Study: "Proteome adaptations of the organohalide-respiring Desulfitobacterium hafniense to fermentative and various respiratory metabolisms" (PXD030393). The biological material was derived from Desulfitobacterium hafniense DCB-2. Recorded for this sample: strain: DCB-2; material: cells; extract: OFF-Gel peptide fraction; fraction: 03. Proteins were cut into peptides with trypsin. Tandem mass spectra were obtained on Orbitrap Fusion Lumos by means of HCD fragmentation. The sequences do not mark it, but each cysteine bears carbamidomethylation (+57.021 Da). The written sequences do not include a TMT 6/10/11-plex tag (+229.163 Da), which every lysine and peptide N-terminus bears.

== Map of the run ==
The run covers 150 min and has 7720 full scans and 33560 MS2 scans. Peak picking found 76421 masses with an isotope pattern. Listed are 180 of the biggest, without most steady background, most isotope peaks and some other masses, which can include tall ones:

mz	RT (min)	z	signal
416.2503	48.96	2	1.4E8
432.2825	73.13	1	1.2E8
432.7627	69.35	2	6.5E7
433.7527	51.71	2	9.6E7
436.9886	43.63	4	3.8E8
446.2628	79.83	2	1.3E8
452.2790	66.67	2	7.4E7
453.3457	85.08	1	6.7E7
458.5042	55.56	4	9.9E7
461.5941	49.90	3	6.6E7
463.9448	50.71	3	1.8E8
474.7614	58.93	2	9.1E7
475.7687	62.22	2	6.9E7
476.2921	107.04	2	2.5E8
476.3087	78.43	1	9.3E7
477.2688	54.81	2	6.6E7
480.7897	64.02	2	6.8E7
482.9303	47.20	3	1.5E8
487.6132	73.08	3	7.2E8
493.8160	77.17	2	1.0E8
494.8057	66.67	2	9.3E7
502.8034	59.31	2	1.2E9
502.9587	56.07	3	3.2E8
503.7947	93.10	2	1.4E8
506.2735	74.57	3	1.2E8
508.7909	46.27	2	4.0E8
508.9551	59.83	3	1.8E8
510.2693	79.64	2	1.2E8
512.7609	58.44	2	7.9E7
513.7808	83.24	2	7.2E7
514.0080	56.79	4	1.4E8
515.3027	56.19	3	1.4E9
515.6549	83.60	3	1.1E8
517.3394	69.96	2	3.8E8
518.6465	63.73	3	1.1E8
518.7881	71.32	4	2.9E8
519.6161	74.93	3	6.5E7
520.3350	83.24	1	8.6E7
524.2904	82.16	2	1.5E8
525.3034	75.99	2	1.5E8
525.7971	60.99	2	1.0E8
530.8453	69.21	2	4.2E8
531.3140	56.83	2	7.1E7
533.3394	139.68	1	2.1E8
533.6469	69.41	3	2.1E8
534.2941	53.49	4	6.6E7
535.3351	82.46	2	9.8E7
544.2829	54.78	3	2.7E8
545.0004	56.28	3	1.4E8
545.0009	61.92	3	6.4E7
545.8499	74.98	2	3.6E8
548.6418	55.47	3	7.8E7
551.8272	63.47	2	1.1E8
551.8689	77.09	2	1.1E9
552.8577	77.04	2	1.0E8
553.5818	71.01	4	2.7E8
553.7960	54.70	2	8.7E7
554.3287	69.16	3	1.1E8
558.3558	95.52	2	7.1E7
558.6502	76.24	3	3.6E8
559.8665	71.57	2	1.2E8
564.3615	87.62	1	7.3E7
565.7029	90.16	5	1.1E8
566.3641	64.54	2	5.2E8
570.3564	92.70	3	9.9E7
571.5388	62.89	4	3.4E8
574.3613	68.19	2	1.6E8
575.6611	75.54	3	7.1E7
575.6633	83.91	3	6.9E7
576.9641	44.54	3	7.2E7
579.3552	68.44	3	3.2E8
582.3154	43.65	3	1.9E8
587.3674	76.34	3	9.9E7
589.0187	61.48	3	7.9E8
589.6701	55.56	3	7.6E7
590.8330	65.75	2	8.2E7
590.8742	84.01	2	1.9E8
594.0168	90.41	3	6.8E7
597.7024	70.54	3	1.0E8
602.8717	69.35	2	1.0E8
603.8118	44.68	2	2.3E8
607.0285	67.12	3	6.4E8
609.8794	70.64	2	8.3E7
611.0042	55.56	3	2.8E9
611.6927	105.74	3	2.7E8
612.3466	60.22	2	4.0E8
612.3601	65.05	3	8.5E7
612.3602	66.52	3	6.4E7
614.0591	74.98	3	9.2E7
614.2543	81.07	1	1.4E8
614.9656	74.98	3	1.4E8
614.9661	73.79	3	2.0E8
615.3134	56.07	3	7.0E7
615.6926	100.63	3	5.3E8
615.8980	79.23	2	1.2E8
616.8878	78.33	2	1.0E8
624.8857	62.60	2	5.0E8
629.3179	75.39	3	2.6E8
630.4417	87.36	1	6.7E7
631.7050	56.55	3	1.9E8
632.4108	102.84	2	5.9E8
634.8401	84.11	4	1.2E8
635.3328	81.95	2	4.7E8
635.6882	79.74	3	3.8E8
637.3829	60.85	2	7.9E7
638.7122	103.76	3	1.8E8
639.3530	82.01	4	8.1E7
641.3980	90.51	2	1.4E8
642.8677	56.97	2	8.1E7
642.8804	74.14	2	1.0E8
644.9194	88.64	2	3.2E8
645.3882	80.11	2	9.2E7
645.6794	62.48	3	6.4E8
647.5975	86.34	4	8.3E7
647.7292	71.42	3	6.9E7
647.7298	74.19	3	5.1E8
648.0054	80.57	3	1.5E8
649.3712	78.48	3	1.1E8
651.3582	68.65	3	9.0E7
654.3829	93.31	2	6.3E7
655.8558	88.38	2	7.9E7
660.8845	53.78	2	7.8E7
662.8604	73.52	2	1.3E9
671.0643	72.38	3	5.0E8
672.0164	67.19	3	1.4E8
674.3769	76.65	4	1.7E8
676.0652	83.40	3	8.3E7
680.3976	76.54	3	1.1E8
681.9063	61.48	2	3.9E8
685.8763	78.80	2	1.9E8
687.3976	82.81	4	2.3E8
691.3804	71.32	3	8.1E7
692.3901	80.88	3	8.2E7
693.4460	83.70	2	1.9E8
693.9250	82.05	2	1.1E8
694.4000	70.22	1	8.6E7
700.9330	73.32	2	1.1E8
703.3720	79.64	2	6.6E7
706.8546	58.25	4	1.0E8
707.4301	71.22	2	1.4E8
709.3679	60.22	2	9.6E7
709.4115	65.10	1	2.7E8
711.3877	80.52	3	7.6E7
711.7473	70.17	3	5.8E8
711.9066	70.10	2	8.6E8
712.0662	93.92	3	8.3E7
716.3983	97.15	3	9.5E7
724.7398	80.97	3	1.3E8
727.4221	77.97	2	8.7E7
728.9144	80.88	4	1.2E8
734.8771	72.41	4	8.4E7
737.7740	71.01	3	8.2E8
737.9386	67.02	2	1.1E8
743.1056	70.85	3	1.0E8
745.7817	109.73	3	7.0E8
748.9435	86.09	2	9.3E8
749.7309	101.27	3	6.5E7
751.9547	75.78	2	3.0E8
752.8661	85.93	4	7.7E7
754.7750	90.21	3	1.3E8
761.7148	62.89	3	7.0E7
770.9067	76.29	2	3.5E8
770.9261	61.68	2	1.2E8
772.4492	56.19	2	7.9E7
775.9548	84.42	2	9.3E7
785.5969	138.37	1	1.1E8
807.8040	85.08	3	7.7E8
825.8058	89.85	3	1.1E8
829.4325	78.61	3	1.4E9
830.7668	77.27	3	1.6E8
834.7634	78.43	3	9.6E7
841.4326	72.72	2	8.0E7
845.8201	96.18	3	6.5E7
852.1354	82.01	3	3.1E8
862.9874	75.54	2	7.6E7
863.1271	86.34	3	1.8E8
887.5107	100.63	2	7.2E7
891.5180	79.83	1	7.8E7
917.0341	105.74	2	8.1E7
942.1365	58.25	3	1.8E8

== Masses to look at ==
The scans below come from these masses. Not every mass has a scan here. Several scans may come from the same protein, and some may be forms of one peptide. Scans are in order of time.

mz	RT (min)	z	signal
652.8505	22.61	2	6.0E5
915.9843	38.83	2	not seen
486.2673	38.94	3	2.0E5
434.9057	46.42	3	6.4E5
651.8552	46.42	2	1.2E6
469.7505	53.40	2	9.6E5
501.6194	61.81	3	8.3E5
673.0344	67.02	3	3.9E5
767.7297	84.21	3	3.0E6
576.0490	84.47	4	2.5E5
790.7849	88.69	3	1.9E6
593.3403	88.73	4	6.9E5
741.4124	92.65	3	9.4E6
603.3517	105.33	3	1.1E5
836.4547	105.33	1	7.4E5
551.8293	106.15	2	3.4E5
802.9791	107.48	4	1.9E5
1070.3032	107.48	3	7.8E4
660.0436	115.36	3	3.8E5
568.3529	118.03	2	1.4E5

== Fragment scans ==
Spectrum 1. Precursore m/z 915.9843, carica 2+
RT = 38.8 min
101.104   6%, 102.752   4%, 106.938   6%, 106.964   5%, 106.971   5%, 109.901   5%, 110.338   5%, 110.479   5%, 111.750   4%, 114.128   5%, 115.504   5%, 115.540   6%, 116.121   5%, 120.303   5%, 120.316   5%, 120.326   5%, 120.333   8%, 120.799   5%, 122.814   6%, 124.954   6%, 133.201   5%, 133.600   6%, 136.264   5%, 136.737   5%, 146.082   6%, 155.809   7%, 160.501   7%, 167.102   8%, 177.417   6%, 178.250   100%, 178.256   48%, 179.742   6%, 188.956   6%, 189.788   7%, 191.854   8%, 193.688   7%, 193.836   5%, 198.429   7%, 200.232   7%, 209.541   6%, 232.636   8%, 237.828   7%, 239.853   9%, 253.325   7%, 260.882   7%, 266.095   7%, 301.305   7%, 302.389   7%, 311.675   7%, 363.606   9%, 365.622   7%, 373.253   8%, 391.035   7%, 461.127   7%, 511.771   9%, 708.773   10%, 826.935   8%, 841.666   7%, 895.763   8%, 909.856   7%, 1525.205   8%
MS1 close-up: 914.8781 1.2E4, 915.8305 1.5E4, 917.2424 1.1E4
Best hit: unknown

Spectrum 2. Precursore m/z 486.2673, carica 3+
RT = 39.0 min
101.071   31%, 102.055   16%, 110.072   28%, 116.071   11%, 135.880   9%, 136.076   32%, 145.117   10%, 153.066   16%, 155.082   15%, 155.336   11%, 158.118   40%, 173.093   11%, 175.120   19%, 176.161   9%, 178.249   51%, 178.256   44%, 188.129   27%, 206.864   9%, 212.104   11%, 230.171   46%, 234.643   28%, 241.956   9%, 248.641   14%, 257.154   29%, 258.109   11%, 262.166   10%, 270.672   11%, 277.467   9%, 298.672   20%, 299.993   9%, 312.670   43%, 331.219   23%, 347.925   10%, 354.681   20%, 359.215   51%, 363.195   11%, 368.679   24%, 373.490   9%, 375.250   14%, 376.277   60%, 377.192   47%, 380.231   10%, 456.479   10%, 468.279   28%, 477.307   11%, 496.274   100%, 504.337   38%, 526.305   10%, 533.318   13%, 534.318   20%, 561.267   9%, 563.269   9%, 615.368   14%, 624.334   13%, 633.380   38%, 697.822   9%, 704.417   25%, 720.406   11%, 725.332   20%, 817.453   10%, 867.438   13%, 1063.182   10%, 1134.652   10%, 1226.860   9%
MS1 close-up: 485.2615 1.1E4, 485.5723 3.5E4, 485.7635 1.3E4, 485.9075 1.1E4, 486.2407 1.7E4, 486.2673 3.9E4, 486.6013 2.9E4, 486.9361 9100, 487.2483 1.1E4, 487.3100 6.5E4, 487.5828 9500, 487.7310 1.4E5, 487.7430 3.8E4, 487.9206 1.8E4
Best hit: EHQEAEQK, probability 99%
From: Pseudouridine synthase (Dhaf_4022, B8FT16)
Matched peaks:
y1 +K: 376.277
y2 +Q: 504.337
y3 +E: 633.380
y4 +A: 704.417
b1 +E: 359.215
b2 +H: 496.274
b2(2+): 248.641
b3 +Q: 624.334
b3(2+): 312.670
b4(2+) +E: 377.192
y3-H2O: 615.368
b4-NH3(2+): 368.679
a1: 331.219
a2: 468.279
internal QE: 258.109
imm Q: 101.071
imm E: 102.055
imm H: 110.072
cleaved tag: 230.171

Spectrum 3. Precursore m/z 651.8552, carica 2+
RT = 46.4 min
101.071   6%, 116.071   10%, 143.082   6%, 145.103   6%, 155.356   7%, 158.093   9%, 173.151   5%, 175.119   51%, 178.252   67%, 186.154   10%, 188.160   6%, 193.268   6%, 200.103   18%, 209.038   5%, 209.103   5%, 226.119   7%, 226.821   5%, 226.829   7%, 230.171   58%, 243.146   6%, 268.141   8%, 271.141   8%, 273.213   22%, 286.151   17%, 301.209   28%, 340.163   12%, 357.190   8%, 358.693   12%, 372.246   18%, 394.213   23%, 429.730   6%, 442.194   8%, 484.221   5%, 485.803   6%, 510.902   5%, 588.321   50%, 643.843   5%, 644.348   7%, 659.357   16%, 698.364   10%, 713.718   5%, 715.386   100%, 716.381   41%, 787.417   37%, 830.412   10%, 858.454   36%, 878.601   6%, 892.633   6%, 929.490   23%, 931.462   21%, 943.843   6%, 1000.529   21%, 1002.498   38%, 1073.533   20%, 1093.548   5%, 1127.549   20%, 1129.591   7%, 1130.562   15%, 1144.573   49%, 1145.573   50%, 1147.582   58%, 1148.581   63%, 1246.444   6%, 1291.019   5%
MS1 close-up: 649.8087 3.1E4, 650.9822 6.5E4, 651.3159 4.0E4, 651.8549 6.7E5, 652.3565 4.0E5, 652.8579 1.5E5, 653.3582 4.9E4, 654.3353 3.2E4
Best hit: AATDAGAAAAQR, probability 99%
From: Microcompartments protein (Dhaf_4890, B8G0E8)
Matched peaks:
y1 +R: 175.119
y7: 644.348
y8 +A: 715.386
y9 +D: 830.412
y10 +T: 931.462
y11 +A: 1002.498
b1 +A: 301.209
b2 +A: 372.246
b4 +TD: 588.321
b5 +A: 659.357
b6 +G: 716.381
b7 +A: 787.417
b8 +A: 858.454
b9 +A: 929.490
b10 +A: 1000.529
y1-NH3: 158.093
y2-NH3: 286.151
y3-NH3: 357.190
b6-H2O: 698.364
a1: 273.213
internal AA: 143.082
internal AQ: 200.103
internal AAQ: 271.141
imm Q: 101.071
cleaved tag: 230.171

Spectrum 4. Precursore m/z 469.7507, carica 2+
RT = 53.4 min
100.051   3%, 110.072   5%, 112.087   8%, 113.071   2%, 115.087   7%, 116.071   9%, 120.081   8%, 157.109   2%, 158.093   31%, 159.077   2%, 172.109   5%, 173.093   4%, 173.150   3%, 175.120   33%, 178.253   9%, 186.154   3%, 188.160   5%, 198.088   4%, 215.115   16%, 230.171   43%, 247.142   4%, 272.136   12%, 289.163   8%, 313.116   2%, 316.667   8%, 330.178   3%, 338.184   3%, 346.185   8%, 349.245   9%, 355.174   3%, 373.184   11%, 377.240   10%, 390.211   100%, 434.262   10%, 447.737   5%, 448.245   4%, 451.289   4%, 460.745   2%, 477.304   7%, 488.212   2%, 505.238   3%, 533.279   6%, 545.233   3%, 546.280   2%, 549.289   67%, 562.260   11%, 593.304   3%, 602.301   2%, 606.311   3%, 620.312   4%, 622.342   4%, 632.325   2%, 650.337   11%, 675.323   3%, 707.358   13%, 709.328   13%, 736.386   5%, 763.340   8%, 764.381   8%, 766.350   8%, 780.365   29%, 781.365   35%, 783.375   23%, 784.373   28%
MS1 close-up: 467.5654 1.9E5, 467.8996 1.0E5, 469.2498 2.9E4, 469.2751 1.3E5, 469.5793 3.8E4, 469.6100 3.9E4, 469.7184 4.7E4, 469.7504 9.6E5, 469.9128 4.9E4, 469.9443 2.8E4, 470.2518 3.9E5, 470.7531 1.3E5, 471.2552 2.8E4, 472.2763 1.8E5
Best hit: FGDTGGR, probability 99%
From: LiaI-LiaF-like transmembrane region domain-containing protein (Dhaf_1234, B8G176)
Matched peaks:
y1 +R: 175.120
y3 +GG: 289.163
y4 +T: 390.211
y5 +D: 505.238
y6 +G: 562.260
b1 +F: 377.240
b2 +G: 434.262
b3 +D: 549.289
b4 +T: 650.337
b5 +G: 707.358
b6 +G: 764.381
y1-H2O: 157.109
y1-NH3: 158.093
y2-NH3: 215.115
y3-NH3: 272.136
y4-NH3: 373.184
y5-NH3: 488.212
y6-NH3: 545.233
b4-H2O: 632.325
a1: 349.245
a4: 622.342
a6: 736.386
p-H2O(2+): 460.745
internal TG: 159.077
imm R-NH3: 112.087
imm F: 120.081
cleaved tag: 230.171

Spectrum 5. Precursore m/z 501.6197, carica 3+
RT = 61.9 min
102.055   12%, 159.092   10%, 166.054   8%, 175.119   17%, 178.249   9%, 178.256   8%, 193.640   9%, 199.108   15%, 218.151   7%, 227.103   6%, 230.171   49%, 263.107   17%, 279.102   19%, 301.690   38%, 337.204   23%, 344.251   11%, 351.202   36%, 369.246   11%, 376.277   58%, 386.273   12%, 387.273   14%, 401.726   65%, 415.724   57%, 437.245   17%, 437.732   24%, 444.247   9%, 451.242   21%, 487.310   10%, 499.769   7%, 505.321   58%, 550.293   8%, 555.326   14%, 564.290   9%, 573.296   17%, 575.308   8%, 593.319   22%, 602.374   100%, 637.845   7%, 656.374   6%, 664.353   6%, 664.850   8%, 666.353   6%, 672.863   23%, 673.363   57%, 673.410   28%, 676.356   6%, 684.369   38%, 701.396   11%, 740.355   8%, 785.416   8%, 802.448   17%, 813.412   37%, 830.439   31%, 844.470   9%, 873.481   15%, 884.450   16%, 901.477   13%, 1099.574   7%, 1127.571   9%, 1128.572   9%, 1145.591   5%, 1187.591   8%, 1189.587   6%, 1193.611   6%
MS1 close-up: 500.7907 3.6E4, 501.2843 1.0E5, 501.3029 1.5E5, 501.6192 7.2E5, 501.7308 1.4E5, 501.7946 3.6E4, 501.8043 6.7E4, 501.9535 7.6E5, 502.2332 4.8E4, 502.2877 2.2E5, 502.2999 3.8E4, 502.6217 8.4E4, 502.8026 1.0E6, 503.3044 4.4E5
Best hit: RWEEAPEK, probability 99%
From: HI0933 family protein (Dhaf_4030, B8FT24)
Matched peaks:
y1 +K: 376.277
y2 +E: 505.321
y3 +P: 602.374
y3(2+): 301.690
y4 +A: 673.410
y5 +E: 802.448
b1 +R: 386.273
b1(2+): 193.640
b3 +WE: 701.396
b3(2+): 351.202
b4 +E: 830.439
b4(2+): 415.724
b5 +A: 901.477
b5(2+): 451.242
b6(2+) +P: 499.769
b7 +E: 1127.571
b7(2+): 564.290
y2-H2O: 487.310
y7-H2O: 1099.574
y7-H2O(2+): 550.293
b2-NH3: 555.326
b3-NH3: 684.369
b4-NH3: 813.412
b5-NH3: 884.450
a5: 873.481
internal PE-CO: 199.108
internal PE: 227.103
imm E: 102.055
imm W: 159.092
cleaved tag: 230.171
b7 isotope: 1128.572

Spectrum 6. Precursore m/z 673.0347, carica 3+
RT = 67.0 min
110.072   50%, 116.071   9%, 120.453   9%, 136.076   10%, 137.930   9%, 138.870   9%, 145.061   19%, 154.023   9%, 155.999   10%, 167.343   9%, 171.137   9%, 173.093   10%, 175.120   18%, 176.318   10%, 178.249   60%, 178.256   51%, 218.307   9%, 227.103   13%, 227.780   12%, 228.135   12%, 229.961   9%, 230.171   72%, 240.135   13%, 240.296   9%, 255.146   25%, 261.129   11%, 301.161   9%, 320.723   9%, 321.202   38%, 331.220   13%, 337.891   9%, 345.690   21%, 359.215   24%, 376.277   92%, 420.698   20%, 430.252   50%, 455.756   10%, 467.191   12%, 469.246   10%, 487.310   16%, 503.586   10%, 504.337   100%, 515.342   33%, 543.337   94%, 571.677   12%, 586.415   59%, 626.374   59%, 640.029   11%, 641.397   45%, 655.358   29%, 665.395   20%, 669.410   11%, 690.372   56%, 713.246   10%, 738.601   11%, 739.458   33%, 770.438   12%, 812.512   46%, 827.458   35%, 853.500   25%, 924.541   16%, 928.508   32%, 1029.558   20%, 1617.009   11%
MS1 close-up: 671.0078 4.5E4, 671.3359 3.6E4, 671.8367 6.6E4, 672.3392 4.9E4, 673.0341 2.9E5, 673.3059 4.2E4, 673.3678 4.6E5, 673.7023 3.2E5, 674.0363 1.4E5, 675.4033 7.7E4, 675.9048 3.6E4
Best hit: EAIM[Oxidation]LNATTGEHQK, probability 99%
From: Uncharacterized protein (Dhaf_0992, B8FYG5)
Matched peaks:
y1 +K: 376.277
y2 +Q: 504.337
y3 +H: 641.397
y3(2+): 321.202
y4 +E: 770.438
y5 +G: 827.458
y6 +T: 928.508
y7 +T: 1029.558
b1 +E: 359.215
b2 +A: 430.252
b3 +I: 543.337
b4 +M[Oxidation]: 690.372
y2-NH3: 487.310
y6-H2O(2+): 455.756
y10-H2O(2+): 655.358
b4-CH4SO: 626.374
b5-CH4SO: 739.458
b6-CH4SO: 853.500
b7-CH4SO: 924.541
a1: 331.220
a3: 515.342
internal AT: 173.093
internal LN: 228.135
internal IM[Oxidation]: 261.129
imm H: 110.072
cleaved tag: 230.171

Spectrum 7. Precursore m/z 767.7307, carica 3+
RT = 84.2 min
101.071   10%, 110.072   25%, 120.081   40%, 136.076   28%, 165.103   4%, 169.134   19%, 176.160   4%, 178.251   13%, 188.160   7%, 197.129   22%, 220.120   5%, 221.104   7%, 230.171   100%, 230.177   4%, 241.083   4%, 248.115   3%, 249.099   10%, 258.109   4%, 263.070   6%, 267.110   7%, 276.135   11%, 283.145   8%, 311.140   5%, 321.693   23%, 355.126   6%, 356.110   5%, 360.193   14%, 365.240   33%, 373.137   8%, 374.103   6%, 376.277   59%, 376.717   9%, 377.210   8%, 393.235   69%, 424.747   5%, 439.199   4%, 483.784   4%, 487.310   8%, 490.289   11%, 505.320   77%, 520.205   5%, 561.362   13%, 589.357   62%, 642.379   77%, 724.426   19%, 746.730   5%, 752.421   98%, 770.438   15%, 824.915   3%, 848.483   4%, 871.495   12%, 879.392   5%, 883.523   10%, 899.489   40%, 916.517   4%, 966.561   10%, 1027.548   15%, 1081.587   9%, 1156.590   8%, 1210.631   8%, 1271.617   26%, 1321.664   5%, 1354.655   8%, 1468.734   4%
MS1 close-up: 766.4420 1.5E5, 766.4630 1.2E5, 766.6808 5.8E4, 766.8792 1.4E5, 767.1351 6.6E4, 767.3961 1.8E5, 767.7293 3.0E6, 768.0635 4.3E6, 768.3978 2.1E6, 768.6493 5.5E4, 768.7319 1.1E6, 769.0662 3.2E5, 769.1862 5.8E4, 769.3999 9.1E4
Best hit: YPVYFQEDM[Oxidation]LQHEK, probability 99%
From: Cys-tRNA(Pro)/Cys-tRNA(Cys) deacylase (Dhaf_4879, B8G0D7)
Matched peaks:
y1 +K: 376.277
y2 +E: 505.320
y3 +H: 642.379
y3(2+): 321.693
y4 +Q: 770.438
y5 +L: 883.523
b1 +Y: 393.235
b2 +P: 490.289
b3 +V: 589.357
b4 +Y: 752.421
b5 +F: 899.489
b6 +Q: 1027.548
b7 +E: 1156.590
b8 +D: 1271.617
y2-H2O: 487.310
y4-H2O(2+): 376.717
y4-NH3(2+): 377.210
y6-CH4SO: 966.561
y7-CH4SO: 1081.587
y8-CH4SO: 1210.631
b9-CH4SO: 1354.655
a1: 365.240
a3: 561.362
a4: 724.426
a5: 871.495
internal PV-CO: 169.134
internal PV: 197.129
internal HE-H2O: 249.099
internal QE: 258.109
internal DM[Oxidation]: 263.070
internal HE: 267.110
internal FQ: 276.135
internal YF-CO: 283.145
internal YF: 311.140
internal QED-H2O: 355.126
internal PVY: 360.193
internal QED: 373.137
internal YFQ: 439.199
internal FQED: 520.205
imm Q: 101.071
imm H: 110.072
imm F: 120.081
imm Y: 136.076
cleaved tag: 230.171

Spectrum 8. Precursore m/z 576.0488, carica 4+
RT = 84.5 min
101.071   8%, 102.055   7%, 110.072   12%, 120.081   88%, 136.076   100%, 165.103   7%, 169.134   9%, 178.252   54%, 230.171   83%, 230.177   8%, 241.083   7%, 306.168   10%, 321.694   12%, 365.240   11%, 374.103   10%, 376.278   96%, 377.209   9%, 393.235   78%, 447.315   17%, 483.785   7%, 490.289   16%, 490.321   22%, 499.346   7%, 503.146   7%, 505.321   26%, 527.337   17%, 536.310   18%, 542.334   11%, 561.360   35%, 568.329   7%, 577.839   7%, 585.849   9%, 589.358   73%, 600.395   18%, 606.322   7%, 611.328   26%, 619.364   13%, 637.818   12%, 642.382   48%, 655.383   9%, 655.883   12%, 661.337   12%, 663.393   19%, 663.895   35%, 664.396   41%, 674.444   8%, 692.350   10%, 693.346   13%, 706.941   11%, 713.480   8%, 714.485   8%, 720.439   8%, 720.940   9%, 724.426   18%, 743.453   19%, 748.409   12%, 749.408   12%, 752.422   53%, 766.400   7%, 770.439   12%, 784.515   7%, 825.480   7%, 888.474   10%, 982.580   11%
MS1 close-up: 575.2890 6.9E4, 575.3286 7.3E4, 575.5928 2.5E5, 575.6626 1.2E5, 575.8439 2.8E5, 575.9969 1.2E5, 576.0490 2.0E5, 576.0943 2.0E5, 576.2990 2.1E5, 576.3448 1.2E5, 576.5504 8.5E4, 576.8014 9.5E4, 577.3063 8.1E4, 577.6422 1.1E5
Same neutral mass as scan 7, at another charge and at about the same time. The peaks in common include that scan's b2, b3, b4, y1, y2, y3, y3(2+) and y4.
Best hit: YPVYFQEDM[Oxidation]LQHEK, probability 99%
From: Cys-tRNA(Pro)/Cys-tRNA(Cys) deacylase (Dhaf_4879, B8G0D7)
Matched peaks:
y1 +K: 376.278
y2 +E: 505.321
y3 +H: 642.382
y3(2+): 321.694
y4 +Q: 770.439
y8(2+): 637.818
b1 +Y: 393.235
b2 +P: 490.289
b3 +V: 589.358
b4 +Y: 752.422
y4-NH3(2+): 377.209
a1: 365.240
a3: 561.360
a4: 724.426
imm Q: 101.071
imm E: 102.055
imm H: 110.072
imm F: 120.081
imm Y: 136.076
cleaved tag: 230.171

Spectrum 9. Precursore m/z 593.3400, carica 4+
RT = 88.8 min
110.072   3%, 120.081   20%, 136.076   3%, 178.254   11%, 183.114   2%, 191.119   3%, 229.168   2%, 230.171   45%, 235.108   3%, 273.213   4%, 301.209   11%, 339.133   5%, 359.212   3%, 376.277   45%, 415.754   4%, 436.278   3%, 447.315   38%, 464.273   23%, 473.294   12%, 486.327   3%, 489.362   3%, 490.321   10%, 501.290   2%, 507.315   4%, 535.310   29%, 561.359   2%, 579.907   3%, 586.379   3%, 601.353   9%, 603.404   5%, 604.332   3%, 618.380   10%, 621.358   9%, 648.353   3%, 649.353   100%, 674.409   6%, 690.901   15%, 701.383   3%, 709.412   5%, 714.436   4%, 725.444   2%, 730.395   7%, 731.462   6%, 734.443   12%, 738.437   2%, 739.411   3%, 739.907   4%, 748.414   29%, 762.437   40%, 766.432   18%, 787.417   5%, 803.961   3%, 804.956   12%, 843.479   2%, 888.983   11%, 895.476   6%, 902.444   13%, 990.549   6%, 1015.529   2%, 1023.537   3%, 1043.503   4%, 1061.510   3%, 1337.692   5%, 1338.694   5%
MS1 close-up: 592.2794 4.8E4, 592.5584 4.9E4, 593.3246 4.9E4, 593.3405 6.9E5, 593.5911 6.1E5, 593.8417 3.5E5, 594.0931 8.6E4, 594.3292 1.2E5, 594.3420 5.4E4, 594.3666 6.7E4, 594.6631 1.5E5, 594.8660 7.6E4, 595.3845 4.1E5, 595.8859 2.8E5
Best hit: AYANLIDKQEGDFAK, probability 99%
From: Uncharacterized protein (Dhaf_0992, B8FYG5)
Matched peaks:
y1 +K: 376.277
y2 +A: 447.315
y4 +DF: 709.412
y5 +G: 766.432
y6 +E: 895.476
y7 +Q: 1023.537
y8(2+) +K: 690.901
y9(2+) +D: 748.414
y10(2+) +I: 804.956
b1 +A: 301.209
b2 +Y: 464.273
b3 +A: 535.310
b4 +N: 649.353
b5 +L: 762.437
b7 +ID: 990.549
b8(2+) +K: 674.409
b9(2+) +Q: 738.437
b12(2+) +EGD: 888.983
y9-H2O(2+): 739.411
y9-NH3(2+): 739.907
a1: 273.213
a2: 436.278
a3: 507.315
a4: 621.358
a5: 734.443
internal YA: 235.108
internal DK: 473.294
internal KQ: 486.327
internal IDK: 586.379
internal DKQ: 601.353
internal IDKQ: 714.436
internal DKQE: 730.395
imm F: 120.081
imm Y: 136.076
cleaved tag: 230.171

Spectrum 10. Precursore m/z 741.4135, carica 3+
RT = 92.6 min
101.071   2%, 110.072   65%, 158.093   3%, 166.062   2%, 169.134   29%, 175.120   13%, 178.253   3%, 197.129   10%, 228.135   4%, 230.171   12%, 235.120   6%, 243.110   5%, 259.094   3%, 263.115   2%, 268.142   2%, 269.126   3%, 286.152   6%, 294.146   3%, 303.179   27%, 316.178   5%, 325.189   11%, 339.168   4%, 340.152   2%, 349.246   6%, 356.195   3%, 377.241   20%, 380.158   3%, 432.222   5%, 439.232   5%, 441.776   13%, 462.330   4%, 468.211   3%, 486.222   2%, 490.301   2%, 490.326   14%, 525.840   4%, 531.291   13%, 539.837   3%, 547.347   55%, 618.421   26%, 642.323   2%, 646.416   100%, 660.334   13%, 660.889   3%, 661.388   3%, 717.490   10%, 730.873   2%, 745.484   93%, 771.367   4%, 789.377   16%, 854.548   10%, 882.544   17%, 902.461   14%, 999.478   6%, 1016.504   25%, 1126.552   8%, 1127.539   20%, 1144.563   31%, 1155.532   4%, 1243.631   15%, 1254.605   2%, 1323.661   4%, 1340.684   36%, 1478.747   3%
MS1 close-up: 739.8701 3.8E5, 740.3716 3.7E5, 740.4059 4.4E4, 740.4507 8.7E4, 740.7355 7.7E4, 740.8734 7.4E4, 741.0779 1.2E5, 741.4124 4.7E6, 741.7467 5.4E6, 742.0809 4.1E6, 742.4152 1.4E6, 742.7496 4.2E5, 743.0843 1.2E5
Best hit: FIGVVHPVQNLEEVEQR, probability 99%
From: YigZ family protein (Dhaf_3065, B8G027)
Matched peaks:
y1 +R: 175.120
y2 +Q: 303.179
y3 +E: 432.222
y4 +V: 531.291
y5 +E: 660.334
y6 +E: 789.377
y7 +L: 902.461
y8 +N: 1016.504
y9 +Q: 1144.563
y10 +V: 1243.631
y11 +P: 1340.684
b1 +F: 377.241
b2 +I: 490.326
b3 +G: 547.347
b4 +V: 646.416
b5 +V: 745.484
b6 +H: 882.544
b6(2+): 441.776
b7(2+) +P: 490.301
b8(2+) +V: 539.837
b10(2+) +QN: 660.889
y1-NH3: 158.093
y2-NH3: 286.152
y5-H2O: 642.323
y6-H2O: 771.367
y8-NH3: 999.478
y9-H2O: 1126.552
y9-NH3: 1127.539
y11-NH3: 1323.661
a1: 349.246
a2: 462.330
a4: 618.421
a5: 717.490
a6: 854.548
internal PV-CO: 169.134
internal PV: 197.129
internal VQ: 228.135
internal HP: 235.120
internal QN: 243.110
internal EE: 259.094
internal PVQ: 325.189
internal QNL: 356.195
internal PVQN: 439.232
internal NLEE: 486.222
imm Q: 101.071
imm H: 110.072
cleaved tag: 230.171
b10(2+) isotope: 661.388

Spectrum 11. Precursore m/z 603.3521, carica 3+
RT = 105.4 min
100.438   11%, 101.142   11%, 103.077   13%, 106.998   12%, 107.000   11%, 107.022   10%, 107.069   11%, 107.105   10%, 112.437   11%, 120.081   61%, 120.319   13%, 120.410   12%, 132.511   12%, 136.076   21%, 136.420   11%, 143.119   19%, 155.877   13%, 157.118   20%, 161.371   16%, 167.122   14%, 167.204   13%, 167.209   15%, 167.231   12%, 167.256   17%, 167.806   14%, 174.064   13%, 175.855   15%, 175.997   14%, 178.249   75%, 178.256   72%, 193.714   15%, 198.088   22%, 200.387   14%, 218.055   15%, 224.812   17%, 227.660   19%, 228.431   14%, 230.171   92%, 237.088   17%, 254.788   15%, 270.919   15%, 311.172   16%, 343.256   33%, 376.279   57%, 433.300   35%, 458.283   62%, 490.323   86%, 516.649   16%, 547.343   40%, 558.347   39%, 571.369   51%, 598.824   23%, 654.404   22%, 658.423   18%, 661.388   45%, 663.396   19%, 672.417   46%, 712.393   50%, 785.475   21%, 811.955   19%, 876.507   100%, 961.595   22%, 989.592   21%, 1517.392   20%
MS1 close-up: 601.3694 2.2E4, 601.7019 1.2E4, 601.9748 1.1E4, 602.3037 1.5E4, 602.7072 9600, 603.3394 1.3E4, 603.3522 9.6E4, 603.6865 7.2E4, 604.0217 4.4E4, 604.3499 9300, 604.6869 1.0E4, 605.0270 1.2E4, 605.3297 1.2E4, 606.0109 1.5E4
Best hit: IDITFGLGTGGGGGK, probability 99%
From: Sporulation protein YtfJ (Dhaf_0908, B8FY84)
Matched peaks:
y1 +K: 376.279
y2 +G: 433.300
y3 +G: 490.323
y4 +G: 547.343
y6 +GG: 661.388
b1 +I: 343.256
b2 +D: 458.283
b3 +I: 571.369
b4 +T: 672.417
b6 +FG: 876.507
b7 +L: 989.592
b4-H2O: 654.404
a7: 961.595
imm F: 120.081
cleaved tag: 230.171

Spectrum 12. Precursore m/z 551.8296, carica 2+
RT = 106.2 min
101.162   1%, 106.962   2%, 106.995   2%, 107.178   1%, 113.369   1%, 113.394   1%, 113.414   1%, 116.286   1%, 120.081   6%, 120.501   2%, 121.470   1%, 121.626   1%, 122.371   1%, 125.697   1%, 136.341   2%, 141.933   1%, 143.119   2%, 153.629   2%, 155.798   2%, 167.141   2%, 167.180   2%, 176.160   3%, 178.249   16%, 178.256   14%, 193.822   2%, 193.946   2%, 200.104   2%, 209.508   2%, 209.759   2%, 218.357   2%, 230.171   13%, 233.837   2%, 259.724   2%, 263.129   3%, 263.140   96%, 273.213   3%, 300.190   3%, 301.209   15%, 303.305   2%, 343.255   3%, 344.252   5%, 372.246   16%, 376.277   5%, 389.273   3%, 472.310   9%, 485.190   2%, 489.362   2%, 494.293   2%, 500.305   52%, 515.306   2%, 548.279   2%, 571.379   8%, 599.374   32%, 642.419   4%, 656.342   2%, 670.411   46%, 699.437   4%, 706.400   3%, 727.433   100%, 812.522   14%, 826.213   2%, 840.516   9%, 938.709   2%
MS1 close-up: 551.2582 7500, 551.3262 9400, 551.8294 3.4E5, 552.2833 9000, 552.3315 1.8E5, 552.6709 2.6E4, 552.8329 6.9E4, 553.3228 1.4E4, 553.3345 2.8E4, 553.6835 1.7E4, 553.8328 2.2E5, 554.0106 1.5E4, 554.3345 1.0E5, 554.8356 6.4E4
Best hit: AAQVAGIPF, probability 99%
From: HAD-superfamily hydrolase, subfamily IA, variant 1 (Dhaf_1082, B8FZR8)
Matched peaks:
y2 +PF: 263.140
b1 +A: 301.209
b2 +A: 372.246
b3 +Q: 500.305
b4 +V: 599.374
b5 +A: 670.411
b6 +G: 727.433
b7 +I: 840.516
a1: 273.213
a2: 344.252
a3: 472.310
a4: 571.379
a5: 642.419
a6: 699.437
a7: 812.522
internal AQ: 200.104
imm F: 120.081
cleaved tag: 230.171

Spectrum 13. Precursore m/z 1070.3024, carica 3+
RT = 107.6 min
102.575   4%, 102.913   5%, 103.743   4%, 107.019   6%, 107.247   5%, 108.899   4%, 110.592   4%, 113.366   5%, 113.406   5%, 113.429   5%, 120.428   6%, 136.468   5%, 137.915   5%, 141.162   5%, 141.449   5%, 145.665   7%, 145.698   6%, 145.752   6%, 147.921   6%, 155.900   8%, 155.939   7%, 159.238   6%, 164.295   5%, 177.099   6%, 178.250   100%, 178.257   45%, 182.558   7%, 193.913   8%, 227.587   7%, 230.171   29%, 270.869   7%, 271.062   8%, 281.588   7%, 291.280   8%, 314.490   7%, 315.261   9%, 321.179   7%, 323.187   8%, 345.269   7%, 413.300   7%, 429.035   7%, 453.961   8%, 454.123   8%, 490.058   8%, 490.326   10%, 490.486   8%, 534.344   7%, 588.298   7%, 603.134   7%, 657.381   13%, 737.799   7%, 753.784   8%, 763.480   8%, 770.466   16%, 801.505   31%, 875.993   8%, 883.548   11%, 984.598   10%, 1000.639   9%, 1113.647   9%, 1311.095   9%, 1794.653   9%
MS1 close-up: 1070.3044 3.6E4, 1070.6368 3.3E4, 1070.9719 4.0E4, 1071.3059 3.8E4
Best hit: LANELLTPSGGEILIDGQKPGIGTK, probability 90%
From: ABC transporter related (Dhaf_2548, B8FV66)
Matched peaks:
y3 +GTK: 534.344
y6 +PGI: 801.505
b4: 657.381
b5 +L: 770.466
b6 +L: 883.548
b7 +T: 984.598
a1: 315.261
cleaved tag: 230.171

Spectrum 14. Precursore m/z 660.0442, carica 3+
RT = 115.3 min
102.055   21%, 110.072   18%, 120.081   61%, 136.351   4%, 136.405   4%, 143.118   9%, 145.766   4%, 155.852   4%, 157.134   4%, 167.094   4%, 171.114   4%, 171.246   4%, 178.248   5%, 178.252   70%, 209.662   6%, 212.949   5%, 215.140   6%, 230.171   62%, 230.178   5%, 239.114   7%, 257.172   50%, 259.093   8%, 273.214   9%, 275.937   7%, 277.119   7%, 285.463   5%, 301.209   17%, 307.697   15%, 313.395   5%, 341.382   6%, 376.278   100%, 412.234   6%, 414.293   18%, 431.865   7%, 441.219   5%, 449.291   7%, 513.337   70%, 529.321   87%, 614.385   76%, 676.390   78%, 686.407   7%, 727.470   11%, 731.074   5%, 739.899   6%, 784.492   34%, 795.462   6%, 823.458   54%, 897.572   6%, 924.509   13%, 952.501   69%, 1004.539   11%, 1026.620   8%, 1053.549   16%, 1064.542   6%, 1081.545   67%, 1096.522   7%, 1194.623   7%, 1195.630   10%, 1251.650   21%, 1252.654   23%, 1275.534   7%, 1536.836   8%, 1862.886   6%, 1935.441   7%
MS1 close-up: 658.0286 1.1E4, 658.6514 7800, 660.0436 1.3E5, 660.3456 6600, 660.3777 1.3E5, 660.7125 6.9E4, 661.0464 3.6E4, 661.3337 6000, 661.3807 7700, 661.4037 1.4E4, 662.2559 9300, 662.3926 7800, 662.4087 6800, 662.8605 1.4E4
Best hit: AIDFFEELGITHK, probability 99%
From: HI0933 family protein (Dhaf_4030, B8FT24)
Matched peaks:
y1 +K: 376.278
y2 +H: 513.337
y2(2+): 257.172
y3 +T: 614.385
y3(2+): 307.697
y4 +I: 727.470
y5 +G: 784.492
y6 +L: 897.572
y6(2+): 449.291
y7 +E: 1026.620
b1 +A: 301.209
b2 +I: 414.293
b3 +D: 529.321
b4 +F: 676.390
b5 +F: 823.458
b6 +E: 952.501
b7 +E: 1081.545
b8 +L: 1194.623
b9 +G: 1251.650
a1: 273.214
a5: 795.462
a6: 924.509
a7: 1053.549
internal LG-CO: 143.118
internal LG: 171.114
internal IT: 215.140
internal TH: 239.114
internal EE: 259.093
internal FE: 277.119
imm E: 102.055
imm H: 110.072
imm F: 120.081
cleaved tag: 230.171
b8 isotope: 1195.630
b9 isotope: 1252.654

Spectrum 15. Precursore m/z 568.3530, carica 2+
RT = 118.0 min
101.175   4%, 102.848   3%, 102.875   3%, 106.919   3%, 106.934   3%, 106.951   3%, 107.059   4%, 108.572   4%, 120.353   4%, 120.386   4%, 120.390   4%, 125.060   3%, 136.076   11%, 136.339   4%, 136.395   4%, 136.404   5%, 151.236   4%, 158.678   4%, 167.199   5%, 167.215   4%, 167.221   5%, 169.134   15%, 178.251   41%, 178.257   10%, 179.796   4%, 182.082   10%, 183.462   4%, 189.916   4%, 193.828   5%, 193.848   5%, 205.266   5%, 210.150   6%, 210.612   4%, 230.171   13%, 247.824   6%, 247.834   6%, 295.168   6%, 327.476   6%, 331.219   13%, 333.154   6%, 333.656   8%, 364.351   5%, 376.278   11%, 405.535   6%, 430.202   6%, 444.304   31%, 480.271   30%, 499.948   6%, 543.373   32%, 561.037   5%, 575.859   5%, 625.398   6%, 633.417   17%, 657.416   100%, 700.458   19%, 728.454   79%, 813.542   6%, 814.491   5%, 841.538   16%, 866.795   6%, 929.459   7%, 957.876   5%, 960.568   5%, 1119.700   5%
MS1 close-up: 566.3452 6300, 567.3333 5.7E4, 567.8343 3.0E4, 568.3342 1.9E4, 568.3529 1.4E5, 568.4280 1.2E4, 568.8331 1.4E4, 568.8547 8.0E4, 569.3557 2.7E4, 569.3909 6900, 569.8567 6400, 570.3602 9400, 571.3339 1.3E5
Best hit: TLVNALLY, probability 99%
From: Pseudouridine synthase (Dhaf_4022, B8FT16)
Matched peaks:
y1 +Y: 182.082
y2 +L: 295.168
b1 +T: 331.219
b2 +L: 444.304
b3 +V: 543.373
b4 +N: 657.416
b5 +A: 728.454
b6 +L: 841.538
a5: 700.458
a6: 813.542
imm Y: 136.076
cleaved tag: 230.171

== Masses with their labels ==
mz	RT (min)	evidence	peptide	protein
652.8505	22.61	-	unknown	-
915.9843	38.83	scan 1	unknown	-
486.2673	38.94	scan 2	EHQEAEQK	Pseudouridine synthase (B8FT16)
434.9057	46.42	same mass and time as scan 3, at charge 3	AATDAGAAAAQR	Microcompartments protein (B8G0E8)
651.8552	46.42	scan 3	AATDAGAAAAQR	Microcompartments protein (B8G0E8)
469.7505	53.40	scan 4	FGDTGGR	LiaI-LiaF-like transmembrane region domain-containing protein (B8G176)
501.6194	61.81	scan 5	RWEEAPEK	HI0933 family protein (B8FT24)
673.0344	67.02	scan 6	EAIM[Oxidation]LNATTGEHQK	Uncharacterized protein (B8FYG5)
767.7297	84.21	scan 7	YPVYFQEDM[Oxidation]LQHEK	Cys-tRNA(Pro)/Cys-tRNA(Cys) deacylase (B8G0D7)
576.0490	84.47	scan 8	YPVYFQEDM[Oxidation]LQHEK	Cys-tRNA(Pro)/Cys-tRNA(Cys) deacylase (B8G0D7)
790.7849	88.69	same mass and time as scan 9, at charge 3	AYANLIDKQEGDFAK	Uncharacterized protein (B8FYG5)
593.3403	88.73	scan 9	AYANLIDKQEGDFAK	Uncharacterized protein (B8FYG5)
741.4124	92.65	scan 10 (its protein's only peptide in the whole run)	FIGVVHPVQNLEEVEQR	YigZ family protein (B8G027) (rests on one peptide)
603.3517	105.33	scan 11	IDITFGLGTGGGGGK	Sporulation protein YtfJ (B8FY84)
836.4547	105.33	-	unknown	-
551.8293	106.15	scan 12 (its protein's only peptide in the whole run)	AAQVAGIPF	HAD-superfamily hydrolase, subfamily IA, variant 1 (B8FZR8) (rests on one peptide)
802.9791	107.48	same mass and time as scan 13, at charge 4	LANELLTPSGGEILIDGQKPGIGTK	ABC transporter related (B8FV66)
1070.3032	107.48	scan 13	LANELLTPSGGEILIDGQKPGIGTK	ABC transporter related (B8FV66)
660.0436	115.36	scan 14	AIDFFEELGITHK	HI0933 family protein (B8FT24)
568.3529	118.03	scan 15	TLVNALLY	Pseudouridine synthase (B8FT16)

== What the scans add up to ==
- Scans 2 and 15: 2 peptides of Pseudouridine synthase (Dhaf_4022, B8FT16). These scans cover residues 27-34 and 137-144 of its 334 residues.
- Scans 5 and 14: 2 peptides of HI0933 family protein (Dhaf_4030, B8FT24). These scans cover residues 85-97 and 285-292 of its 414 residues.
- Scans 6 and 9: 2 peptides of Uncharacterized protein (Dhaf_0992, B8FYG5). These scans cover residues 98-112 and 266-279 of its 533 residues.